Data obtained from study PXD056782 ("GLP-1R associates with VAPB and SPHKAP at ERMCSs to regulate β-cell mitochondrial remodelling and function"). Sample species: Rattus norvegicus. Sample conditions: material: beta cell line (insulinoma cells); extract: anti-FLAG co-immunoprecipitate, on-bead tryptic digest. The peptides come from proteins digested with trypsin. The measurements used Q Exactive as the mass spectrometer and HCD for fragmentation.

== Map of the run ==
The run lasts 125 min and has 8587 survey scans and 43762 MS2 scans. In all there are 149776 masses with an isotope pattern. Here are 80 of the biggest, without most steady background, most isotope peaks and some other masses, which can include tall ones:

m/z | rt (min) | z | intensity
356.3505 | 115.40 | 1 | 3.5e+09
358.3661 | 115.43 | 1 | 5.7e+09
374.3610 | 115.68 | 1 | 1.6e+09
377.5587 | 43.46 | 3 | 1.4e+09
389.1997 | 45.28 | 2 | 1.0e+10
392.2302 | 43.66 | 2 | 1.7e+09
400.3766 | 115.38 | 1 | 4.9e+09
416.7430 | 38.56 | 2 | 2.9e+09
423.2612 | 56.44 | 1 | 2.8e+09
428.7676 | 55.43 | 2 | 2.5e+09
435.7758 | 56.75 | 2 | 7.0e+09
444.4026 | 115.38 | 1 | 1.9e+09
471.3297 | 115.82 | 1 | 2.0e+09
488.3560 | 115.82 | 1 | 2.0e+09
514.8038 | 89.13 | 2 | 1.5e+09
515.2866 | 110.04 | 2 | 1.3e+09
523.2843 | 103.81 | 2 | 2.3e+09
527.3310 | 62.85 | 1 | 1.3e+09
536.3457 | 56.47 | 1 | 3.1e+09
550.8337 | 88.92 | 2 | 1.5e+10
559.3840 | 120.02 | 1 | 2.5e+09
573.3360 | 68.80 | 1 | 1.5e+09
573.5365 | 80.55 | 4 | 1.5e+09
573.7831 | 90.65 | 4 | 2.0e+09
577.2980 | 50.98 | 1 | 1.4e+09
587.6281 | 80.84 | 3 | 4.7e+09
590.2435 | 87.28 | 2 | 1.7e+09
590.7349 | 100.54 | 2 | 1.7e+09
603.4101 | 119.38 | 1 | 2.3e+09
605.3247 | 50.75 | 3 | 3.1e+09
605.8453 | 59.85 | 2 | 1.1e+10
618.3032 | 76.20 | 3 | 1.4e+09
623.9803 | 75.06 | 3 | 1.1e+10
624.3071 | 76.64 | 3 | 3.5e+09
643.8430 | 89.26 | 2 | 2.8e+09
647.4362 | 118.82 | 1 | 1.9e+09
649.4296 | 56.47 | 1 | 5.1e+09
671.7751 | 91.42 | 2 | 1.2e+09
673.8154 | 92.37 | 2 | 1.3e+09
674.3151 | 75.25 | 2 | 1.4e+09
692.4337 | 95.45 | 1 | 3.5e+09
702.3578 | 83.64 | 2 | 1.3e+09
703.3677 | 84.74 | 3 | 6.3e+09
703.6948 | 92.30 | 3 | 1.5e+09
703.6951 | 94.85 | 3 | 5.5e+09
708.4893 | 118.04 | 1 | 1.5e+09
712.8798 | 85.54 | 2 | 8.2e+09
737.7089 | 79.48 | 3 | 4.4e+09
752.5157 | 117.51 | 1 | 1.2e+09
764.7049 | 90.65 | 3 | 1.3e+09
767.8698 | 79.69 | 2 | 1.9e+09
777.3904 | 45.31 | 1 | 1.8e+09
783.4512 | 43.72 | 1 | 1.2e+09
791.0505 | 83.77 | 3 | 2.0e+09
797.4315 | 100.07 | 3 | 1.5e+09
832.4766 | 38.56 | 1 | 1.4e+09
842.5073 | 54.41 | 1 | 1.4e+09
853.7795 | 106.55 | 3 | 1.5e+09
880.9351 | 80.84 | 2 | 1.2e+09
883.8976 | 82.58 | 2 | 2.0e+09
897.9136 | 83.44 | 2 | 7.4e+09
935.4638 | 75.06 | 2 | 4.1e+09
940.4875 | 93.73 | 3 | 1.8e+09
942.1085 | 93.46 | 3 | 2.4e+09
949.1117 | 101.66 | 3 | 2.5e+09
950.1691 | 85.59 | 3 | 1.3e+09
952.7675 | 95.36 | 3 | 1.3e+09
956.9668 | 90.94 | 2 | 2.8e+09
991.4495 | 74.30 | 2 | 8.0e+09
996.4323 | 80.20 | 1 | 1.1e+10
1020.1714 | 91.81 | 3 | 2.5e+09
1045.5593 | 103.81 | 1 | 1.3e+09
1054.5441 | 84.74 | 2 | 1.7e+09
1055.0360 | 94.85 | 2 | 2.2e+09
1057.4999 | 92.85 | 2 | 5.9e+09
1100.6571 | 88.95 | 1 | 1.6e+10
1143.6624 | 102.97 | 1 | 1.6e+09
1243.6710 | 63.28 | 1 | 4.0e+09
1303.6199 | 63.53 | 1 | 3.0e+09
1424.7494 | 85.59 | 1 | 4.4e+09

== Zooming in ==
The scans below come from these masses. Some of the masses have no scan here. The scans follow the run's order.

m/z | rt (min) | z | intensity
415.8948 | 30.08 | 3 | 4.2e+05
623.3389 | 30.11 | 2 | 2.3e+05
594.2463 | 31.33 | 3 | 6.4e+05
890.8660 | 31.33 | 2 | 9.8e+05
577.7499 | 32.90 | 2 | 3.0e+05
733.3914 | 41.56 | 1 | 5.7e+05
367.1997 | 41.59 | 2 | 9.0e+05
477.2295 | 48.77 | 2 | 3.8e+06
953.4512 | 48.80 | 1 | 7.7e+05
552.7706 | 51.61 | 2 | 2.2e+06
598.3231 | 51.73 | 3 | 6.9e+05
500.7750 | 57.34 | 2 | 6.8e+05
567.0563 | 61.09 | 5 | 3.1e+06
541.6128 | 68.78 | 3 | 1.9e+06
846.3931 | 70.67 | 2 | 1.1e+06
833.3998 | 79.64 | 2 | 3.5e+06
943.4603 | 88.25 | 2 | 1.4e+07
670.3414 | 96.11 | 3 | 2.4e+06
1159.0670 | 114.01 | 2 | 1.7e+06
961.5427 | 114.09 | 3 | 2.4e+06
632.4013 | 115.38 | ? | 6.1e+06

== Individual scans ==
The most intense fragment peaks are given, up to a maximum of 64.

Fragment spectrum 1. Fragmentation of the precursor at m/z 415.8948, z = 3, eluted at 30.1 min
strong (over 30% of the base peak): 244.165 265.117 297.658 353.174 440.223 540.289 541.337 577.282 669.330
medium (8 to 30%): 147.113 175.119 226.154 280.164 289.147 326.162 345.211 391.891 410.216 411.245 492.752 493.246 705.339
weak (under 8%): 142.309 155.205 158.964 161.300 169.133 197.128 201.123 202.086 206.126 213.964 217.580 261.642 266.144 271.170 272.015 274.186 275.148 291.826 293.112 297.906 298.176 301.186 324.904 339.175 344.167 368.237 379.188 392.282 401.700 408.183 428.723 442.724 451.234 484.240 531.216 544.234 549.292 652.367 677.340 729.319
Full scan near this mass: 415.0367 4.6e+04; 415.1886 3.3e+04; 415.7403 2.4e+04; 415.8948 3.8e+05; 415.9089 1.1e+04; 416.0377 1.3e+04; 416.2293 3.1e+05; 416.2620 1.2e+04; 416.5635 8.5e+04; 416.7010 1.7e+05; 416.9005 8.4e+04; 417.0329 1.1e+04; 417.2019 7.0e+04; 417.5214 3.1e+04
Ions assigned:
147.113: y1
169.133: int PV-CO
197.128: int PV
201.123: int VT
226.154: y2-H2O
244.165: y2
271.170: y5²⁺
280.164: int PVT-H2O
289.147: b5²⁺
298.176: int PVT
344.167: b6-H2O²⁺
345.211: y3
353.174: b6²⁺
401.700: b7²⁺
410.216: parent-NH3³⁺
440.223: b4
442.724: b8-NH3²⁺
451.234: b8²⁺
492.752: b9-H2O²⁺
493.246: b9-NH3²⁺
541.337: y5
577.282: b5
652.367: y6-NH3
705.339: b6
Rank 1: RAPDHQPVTPK
Certainty: secure, 99%
Next best: n/a

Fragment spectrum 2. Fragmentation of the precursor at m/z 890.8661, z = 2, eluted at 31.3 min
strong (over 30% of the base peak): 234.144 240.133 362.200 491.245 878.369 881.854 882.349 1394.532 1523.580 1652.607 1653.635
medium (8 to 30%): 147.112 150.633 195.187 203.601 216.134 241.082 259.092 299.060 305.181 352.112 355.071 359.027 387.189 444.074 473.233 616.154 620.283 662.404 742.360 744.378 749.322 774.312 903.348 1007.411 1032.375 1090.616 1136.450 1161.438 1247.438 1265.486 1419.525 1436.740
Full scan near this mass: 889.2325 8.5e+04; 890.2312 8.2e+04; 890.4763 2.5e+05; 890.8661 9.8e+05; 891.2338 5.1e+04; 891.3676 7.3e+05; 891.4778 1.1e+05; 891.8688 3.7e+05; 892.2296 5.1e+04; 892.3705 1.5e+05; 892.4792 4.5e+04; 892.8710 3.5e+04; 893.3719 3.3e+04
Ions assigned:
147.112: y1
216.134: y2-H2O
234.144: y2
240.133: b2-H2O
241.082: int EE-H2O
259.092: int EE
305.181: y3
362.200: y4
387.189: b3
473.233: y5-H2O
491.245: y5
620.283: y6
749.322: y7
774.312: b6
878.369: y8
881.854: parent-H2O²⁺
882.349: parent-NH3²⁺
903.348: b7
1007.411: y9
1032.375: b8
1136.450: y10
1161.438: b9
1265.486: y11
1394.532: y12
1419.525: b11
1523.580: y13
1652.607: y14
Rank 1: KEEEEEEEEEEGASK
Certainty: secure, 99%
Next best: n/a

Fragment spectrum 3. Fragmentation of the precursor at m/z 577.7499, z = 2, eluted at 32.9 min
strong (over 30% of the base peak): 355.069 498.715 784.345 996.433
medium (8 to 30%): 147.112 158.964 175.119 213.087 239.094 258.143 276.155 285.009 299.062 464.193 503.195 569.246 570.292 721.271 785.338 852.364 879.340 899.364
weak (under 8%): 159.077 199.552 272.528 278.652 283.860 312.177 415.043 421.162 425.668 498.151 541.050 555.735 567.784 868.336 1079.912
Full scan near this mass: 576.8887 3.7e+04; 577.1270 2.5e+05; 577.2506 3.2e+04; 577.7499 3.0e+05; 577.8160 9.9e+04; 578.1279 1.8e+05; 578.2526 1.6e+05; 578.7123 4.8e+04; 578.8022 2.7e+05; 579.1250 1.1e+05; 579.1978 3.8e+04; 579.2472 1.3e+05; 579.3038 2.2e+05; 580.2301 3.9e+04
Ions assigned:
147.112: y1
159.077: b2
213.087: int PD
258.143: y2-H2O
276.155: y2
498.715: y10²⁺
569.246: parent-NH3²⁺
784.345: y8
879.340: b10
899.364: y9
996.433: y10
Rank 1: GTPDAGAASEEK and a sodium ion in place of a proton (+21.982 Da), position not fixed by the fragments
Certainty: uncertain, 40%
Next best: n/a

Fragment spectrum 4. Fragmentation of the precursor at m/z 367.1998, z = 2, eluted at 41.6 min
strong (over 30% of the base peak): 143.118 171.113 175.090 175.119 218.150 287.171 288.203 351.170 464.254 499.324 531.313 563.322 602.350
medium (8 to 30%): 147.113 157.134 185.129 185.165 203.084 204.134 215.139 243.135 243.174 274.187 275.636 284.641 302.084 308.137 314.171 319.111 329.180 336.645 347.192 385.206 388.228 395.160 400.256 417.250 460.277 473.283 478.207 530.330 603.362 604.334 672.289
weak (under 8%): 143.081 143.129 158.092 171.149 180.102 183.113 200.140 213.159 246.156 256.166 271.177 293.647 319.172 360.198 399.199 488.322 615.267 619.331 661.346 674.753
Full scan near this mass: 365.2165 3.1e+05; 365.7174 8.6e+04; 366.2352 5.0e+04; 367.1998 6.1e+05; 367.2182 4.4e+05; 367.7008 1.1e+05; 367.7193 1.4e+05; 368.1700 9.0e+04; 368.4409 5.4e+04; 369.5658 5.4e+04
Ions assigned:
147.113: y1
175.090: a2
200.140: y2-H2O
203.084: b2
218.150: y2
256.166: int AAL
314.171: int ALE
329.180: y3-H2O
347.192: y3
385.206: int AALE
460.277: y4
531.313: y5
602.350: y6
Rank 1: MAALEAK
Certainty: secure, 99%
Next best: n/a

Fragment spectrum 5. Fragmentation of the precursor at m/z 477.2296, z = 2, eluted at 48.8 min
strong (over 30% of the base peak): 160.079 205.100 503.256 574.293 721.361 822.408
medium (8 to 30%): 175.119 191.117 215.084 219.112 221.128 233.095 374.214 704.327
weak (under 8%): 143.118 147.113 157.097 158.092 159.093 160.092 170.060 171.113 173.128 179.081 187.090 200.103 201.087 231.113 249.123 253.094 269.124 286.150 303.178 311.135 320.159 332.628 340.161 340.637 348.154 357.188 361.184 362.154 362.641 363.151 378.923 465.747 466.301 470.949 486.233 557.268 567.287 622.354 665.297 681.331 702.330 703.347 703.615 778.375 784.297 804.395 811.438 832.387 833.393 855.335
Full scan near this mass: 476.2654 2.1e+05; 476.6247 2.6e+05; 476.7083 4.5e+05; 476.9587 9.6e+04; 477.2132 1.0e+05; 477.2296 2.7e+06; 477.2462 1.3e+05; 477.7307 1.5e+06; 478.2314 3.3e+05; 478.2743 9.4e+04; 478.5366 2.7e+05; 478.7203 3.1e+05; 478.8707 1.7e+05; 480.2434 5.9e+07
Ions assigned:
158.092: y1-NH3
175.119: y1
191.117: int FA-CO
200.103: int AQ
201.087: int AE
205.100: a2
215.084: b2-H2O
219.112: int FA
221.128: int TF-CO
231.113: int TF-H2O
233.095: b2
249.123: int TF
286.150: y2-NH3
303.178: y2
320.159: int TFA
348.154: int FAE
357.188: y3-NH3
361.184: y6²⁺
362.154: b3-H2O
374.214: y3
486.233: y4-NH3
503.256: y4
557.268: y5-NH3
574.293: y5
703.347: y6-H2O
721.361: y6
804.395: y7-H2O
822.408: y7
Rank 1: MTFAEAQR
Certainty: secure, 99%
Next best: n/a

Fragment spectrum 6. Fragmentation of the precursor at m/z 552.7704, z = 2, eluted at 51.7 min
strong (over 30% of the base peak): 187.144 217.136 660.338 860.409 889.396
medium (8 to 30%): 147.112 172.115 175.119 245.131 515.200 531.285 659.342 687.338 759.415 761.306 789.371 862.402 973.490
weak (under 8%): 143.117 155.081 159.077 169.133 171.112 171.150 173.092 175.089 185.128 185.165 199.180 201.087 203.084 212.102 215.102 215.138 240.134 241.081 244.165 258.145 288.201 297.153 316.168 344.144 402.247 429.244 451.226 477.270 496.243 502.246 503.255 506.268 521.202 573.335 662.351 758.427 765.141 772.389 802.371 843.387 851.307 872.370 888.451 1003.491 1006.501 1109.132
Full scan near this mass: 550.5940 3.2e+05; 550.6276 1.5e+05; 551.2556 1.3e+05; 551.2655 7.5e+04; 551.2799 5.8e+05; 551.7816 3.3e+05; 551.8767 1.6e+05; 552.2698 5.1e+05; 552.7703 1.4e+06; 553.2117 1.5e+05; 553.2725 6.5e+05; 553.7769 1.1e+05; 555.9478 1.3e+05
Ions assigned:
173.092: int AE-CO
175.119: y1
185.128: int IA
201.087: int AE
217.136: a2
245.131: b2
288.201: y2
316.168: b3
402.247: y3
531.285: y4
660.338: y5
789.371: y6
843.387: y7-NH3
860.409: y7
973.490: y8
Rank 1: MIAEEENLR
Certainty: secure, 99%
Next best: n/a

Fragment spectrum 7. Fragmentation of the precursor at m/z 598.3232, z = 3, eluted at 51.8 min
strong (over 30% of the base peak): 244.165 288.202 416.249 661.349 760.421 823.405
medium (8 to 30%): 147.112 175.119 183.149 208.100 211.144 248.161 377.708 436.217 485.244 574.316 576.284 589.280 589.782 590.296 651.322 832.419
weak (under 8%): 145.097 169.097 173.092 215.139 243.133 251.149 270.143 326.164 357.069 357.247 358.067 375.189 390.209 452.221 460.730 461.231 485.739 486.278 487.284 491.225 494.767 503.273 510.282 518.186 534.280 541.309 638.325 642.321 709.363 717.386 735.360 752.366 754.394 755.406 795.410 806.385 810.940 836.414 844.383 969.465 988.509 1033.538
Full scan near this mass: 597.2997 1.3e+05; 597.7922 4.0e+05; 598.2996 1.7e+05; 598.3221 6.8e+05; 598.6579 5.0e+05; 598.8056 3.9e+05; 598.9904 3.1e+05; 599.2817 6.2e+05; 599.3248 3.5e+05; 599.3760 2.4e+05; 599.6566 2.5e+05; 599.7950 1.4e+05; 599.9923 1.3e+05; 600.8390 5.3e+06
Ions assigned:
145.097: a2
147.112: y1
169.097: int AP
173.092: b2
183.149: int PL-CO
211.144: int PL
248.161: y2
270.143: b3
416.249: y4
452.221: b9-NH3²⁺
460.730: b9²⁺
461.231: b9²⁺ isotope
487.284: y5
534.280: y11-NH3²⁺
574.316: y6
638.325: b6
651.322: int PRPDAN
661.349: y7
709.363: b7
760.421: y8
795.410: a8
806.385: b8-NH3
810.940: y16²⁺
823.405: b8
1033.538: b10
Rank 1: ATPRPDANPLVSSAPATK
Certainty: secure, 99%
Next best: n/a

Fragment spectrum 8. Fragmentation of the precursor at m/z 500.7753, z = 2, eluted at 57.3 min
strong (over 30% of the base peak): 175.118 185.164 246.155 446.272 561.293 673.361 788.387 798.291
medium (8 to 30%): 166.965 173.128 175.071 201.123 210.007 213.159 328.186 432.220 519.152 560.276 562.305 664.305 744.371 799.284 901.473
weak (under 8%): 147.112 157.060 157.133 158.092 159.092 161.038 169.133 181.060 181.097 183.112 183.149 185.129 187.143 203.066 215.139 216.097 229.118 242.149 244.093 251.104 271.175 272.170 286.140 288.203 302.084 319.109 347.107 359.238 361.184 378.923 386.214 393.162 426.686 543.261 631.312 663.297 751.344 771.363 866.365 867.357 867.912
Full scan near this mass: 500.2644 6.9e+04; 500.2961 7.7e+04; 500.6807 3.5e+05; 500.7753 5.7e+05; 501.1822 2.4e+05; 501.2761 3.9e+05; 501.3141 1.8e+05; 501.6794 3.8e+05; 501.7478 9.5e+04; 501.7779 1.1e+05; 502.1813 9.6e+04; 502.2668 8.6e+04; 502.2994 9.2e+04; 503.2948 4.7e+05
Ions assigned:
158.092: y1-NH3
175.118: y1
185.164: a2
201.123: int LD-CO
213.159: b2
229.118: int LD
242.149: int LQ
246.155: y2
328.186: b3
361.184: y3
432.220: y4
560.276: y5
673.361: y6
771.363: y7-NH3
788.387: y7
901.473: y8
Rank 1: VLDLQADAR
Certainty: secure, 99%
Next best: n/a

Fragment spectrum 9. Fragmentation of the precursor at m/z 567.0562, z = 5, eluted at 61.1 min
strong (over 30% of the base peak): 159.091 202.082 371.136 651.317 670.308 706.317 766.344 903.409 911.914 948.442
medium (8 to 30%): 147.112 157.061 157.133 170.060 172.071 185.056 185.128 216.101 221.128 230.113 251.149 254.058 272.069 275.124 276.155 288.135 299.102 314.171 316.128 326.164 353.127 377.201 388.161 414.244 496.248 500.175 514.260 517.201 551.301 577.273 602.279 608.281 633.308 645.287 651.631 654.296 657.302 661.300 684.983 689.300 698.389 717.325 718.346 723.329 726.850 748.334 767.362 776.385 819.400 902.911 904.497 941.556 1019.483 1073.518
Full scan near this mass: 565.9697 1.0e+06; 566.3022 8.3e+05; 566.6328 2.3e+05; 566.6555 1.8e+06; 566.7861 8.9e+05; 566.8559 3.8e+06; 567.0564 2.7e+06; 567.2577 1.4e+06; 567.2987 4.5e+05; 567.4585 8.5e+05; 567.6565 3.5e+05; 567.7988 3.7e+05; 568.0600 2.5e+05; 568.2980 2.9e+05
Ions assigned:
147.112: y1
159.091: imm W
185.056: b2-NH3
202.082: b2
276.155: y2
326.164: y5²⁺
371.136: b3-NH3
377.201: y3
388.161: b3
496.248: y4-H2O
500.175: b4-NH3
514.260: y4
517.201: b4
633.308: y5-H2O
651.317: y5
661.300: y11²⁺
748.334: y6
Rank 1: SNWEAGNTFTCSVLHEGLHN[Ammonia-loss]HHTEK
Certainty: outside chance, 35%
Next best: n/a

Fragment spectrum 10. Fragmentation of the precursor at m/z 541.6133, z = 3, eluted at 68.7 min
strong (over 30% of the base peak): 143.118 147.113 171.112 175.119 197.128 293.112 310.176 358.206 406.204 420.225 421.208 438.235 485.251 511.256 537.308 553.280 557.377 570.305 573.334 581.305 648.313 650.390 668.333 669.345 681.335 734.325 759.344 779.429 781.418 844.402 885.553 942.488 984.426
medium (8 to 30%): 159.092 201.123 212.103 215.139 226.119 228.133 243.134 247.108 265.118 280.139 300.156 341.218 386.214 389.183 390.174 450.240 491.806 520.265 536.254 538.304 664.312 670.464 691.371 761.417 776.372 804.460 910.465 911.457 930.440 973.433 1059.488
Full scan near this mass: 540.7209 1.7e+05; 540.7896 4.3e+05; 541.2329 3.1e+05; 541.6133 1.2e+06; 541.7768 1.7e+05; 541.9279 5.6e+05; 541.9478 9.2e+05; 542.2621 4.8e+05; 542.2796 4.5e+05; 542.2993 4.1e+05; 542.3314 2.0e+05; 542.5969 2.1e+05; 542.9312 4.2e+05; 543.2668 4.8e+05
Ions assigned:
147.113: y1
310.176: y2
341.218: int LVQ
389.183: b3-NH3
390.174: int NFQ
406.204: b3
420.225: y3-H2O
421.208: y3-NH3
438.235: y3
536.254: b4-NH3
537.308: y4
553.280: b4
648.313: b10-H2O²⁺
650.390: y5
664.312: b5-NH3
681.335: b5
761.417: y6-H2O
779.429: y6
844.402: b6
942.488: y7
973.433: b7
Rank 1: KYNFQYELVQYK
Certainty: secure, 99%
Next best: n/a

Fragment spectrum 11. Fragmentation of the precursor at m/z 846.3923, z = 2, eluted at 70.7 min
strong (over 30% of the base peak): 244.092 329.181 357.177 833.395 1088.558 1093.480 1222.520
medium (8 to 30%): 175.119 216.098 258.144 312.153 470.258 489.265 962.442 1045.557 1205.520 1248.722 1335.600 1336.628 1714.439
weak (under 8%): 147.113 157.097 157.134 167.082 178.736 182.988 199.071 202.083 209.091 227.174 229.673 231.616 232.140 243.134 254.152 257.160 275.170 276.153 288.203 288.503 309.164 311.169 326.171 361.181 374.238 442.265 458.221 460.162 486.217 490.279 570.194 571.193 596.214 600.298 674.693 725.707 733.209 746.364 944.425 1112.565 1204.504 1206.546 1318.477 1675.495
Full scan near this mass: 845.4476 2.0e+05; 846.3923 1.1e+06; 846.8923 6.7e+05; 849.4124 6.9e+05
Ions assigned:
147.113: y1
216.098: a3
227.174: int LI
243.134: int IE
244.092: b3
257.160: y2-H2O
258.144: y2-NH3
275.170: y2
329.181: a4
357.177: b4
374.238: y3
442.265: a5
460.162: int SEQD
470.258: b5
489.265: y4
600.298: y5-NH3
746.364: y6
833.395: y7
944.425: y8-H2O
962.442: y8
1093.480: y9
1204.504: y10-H2O
1222.520: y10
1335.600: y11
Rank 1: GDALIEMESEQDVQK
Certainty: secure, 99%
Next best: n/a

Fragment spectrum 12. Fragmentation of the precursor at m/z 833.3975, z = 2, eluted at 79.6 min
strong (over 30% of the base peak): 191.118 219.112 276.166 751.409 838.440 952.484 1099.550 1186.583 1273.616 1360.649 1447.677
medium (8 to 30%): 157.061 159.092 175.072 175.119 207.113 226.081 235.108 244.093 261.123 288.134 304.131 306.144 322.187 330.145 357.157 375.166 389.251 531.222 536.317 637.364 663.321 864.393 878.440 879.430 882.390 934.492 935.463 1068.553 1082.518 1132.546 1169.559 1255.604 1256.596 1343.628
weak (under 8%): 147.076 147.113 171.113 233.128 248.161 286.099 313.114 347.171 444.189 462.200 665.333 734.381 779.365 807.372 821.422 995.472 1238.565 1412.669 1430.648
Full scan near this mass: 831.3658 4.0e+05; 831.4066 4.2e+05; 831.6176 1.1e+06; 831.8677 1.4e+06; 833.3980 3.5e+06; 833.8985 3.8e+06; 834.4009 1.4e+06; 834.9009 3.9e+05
Ions assigned:
147.076: int SS-CO
157.061: int SS-H2O
175.072: int SS
175.119: y1
191.118: a2
207.113: int FS-CO
219.112: b2
235.108: int FS
276.166: y2
288.134: b3-H2O
306.144: b3
375.166: b4-H2O
389.251: y3
462.200: b5-H2O
536.317: y4
637.364: y5
734.381: y6-NH3
751.409: y6
838.440: y7
935.463: y8-NH3
952.484: y8
1082.518: y9-NH3
1099.550: y9
1169.559: y10-NH3
1186.583: y10
1255.604: y11-H2O
1256.596: y11-NH3
1273.616: y11
1343.628: y12-NH3
1360.649: y12
1430.648: y13-NH3
1447.677: y13
Rank 1: AFSSSSFNSNTFLTR
Certainty: secure, 99%
Next best: n/a

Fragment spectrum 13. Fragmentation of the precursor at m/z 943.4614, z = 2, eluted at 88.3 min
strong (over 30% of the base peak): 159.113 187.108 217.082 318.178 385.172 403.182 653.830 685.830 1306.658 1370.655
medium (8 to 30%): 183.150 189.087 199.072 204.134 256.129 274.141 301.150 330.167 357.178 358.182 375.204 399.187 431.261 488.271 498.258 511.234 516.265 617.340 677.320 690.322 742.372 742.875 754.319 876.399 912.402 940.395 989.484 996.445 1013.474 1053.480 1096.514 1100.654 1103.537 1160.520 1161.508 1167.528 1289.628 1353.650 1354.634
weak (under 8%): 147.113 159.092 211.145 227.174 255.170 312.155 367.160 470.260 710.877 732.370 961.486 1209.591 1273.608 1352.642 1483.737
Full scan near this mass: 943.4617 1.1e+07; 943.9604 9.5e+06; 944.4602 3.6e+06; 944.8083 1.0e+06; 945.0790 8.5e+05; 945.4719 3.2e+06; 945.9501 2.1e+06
Ions assigned: no assignments
Rank 1: unidentified

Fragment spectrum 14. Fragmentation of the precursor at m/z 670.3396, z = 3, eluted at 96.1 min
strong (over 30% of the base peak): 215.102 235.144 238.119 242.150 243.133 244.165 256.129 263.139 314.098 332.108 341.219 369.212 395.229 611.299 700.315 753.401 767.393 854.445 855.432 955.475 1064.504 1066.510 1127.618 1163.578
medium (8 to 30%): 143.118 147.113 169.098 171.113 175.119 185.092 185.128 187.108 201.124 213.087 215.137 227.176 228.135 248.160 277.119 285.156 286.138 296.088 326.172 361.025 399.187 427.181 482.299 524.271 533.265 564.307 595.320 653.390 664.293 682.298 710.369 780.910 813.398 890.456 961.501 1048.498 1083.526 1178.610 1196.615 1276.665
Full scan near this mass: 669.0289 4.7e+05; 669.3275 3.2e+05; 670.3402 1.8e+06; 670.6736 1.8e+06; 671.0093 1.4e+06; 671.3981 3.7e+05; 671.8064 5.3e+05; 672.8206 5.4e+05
Ions assigned:
175.119: y1
187.108: a2
215.102: b2
285.156: int GNL
286.138: b3
341.219: int NLL
753.401: y6
780.910: y14²⁺
890.456: y7
955.475: y17²⁺
961.501: y8
1048.498: b10
1064.504: y9
1163.578: y10
1276.665: y11
Rank 1: VDAYGNLLVCAHGFNFIR
Certainty: secure, 99%
Next best: n/a
Likely co-fragmented peptide: ESDLPSAILQTSGVSEFTK/3 at m/z 670.34, with y1 147.113, y2 248.160, b3 332.108, y3 395.229, y4 524.271, y5 611.299, b7 700.315, y6 710.369, y7 767.393, b8 813.398, y10 1083.526, y11 1196.615

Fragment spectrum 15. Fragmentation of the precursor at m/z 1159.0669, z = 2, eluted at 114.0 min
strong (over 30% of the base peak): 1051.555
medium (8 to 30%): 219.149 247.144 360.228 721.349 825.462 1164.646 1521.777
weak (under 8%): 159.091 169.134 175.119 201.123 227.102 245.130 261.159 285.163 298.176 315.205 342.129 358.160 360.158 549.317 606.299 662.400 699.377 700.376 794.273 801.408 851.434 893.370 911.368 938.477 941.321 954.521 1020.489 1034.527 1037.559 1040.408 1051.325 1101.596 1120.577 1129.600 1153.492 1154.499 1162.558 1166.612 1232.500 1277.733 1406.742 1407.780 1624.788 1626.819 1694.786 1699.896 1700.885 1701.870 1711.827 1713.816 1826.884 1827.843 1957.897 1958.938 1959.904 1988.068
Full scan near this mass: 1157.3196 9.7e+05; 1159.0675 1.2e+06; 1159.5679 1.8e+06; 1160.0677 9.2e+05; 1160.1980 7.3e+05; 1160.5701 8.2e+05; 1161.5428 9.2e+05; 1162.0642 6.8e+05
Ions assigned:
175.119: y1
219.149: a2
227.102: int PE
245.130: int IM
247.144: b2
261.159: int FI
358.160: int DEL
360.158: int IMD
360.228: b3
549.317: y4
606.299: b5
662.400: y5
825.462: y6
893.370: b8-H2O
911.368: b8
954.521: y7
1034.527: y8-NH3
1040.408: b9
1051.555: y8
1153.492: b10
1154.499: b10 isotope
1164.646: y9
1277.733: y10
1406.742: y11
1521.777: y12
1624.788: y13
1694.786: y14-NH3
1711.827: y14
1826.884: y15
1957.897: y16
Rank 1: VFIMDSCDELIPEYLNFIR
Certainty: secure, 99%
Next best: n/a

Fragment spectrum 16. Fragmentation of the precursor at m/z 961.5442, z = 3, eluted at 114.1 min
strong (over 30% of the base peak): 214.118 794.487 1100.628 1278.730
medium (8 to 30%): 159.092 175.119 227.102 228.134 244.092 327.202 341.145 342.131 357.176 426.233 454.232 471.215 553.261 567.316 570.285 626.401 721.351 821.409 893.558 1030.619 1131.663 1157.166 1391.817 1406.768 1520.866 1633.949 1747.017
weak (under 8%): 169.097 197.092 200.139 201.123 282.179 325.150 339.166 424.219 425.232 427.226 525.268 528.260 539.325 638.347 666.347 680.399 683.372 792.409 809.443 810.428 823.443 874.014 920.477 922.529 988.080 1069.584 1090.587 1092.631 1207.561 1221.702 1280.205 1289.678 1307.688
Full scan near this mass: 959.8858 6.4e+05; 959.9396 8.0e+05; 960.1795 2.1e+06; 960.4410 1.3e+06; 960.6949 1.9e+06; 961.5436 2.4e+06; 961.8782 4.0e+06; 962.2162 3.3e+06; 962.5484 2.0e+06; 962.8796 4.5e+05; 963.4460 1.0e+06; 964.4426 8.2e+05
Ions assigned:
169.097: int PA
175.119: y1
197.092: b2-NH3
200.139: int NI-CO
214.118: b2
227.102: int PE
228.134: int NI
244.092: int NE
327.202: b3
339.166: int INE-H2O
341.145: int PEN
357.176: int INE
424.219: b4-NH3
454.232: int NELP
553.261: b5-NH3
567.316: int PENIL
570.285: b5
626.401: y5
666.347: b6-NH3
680.399: y6-NH3
683.372: b6
794.487: y7
874.014: y15²⁺
893.558: y8
1030.619: y9
1100.628: y19²⁺
1131.663: y10
1157.166: y20²⁺
1221.702: y21²⁺
1278.730: y11
1289.678: b23-NH3²⁺
1391.817: y12
1520.866: y13
1633.949: y14
1747.017: y15
Rank 1: VNINELPENILLELFTHVPAPQLLR
Certainty: secure, 99%
Next best: n/a

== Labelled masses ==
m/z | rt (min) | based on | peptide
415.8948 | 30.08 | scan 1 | RAPDHQPVTPK
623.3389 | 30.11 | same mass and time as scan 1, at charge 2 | RAPDHQPVTPK
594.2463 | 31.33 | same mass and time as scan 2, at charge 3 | KEEEEEEEEEEGASK
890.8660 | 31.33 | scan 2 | KEEEEEEEEEEGASK
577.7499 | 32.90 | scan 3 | GTPDAGAASEEK plus a sodium ion in place of a proton (+21.982 Da), site not determined (only a guess)
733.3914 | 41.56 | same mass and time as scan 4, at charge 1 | MAALEAK
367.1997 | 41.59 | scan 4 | MAALEAK
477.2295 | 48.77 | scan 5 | MTFAEAQR
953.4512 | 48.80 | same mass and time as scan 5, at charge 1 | MTFAEAQR
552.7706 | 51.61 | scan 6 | MIAEEENLR
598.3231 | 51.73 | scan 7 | ATPRPDANPLVSSAPATK
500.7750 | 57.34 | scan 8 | VLDLQADAR
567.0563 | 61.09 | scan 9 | SNWEAGNTFTCSVLHEGLHN[Ammonia-loss]HHTEK (only a guess)
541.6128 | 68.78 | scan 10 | KYNFQYELVQYK
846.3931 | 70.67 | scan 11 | GDALIEMESEQDVQK
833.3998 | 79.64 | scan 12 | AFSSSSFNSNTFLTR
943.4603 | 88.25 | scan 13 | not assigned
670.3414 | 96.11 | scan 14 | VDAYGNLLVCAHGFNFIR
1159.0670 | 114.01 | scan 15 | VFIMDSCDELIPEYLNFIR
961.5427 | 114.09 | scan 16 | VNINELPENILLELFTHVPAPQLLR
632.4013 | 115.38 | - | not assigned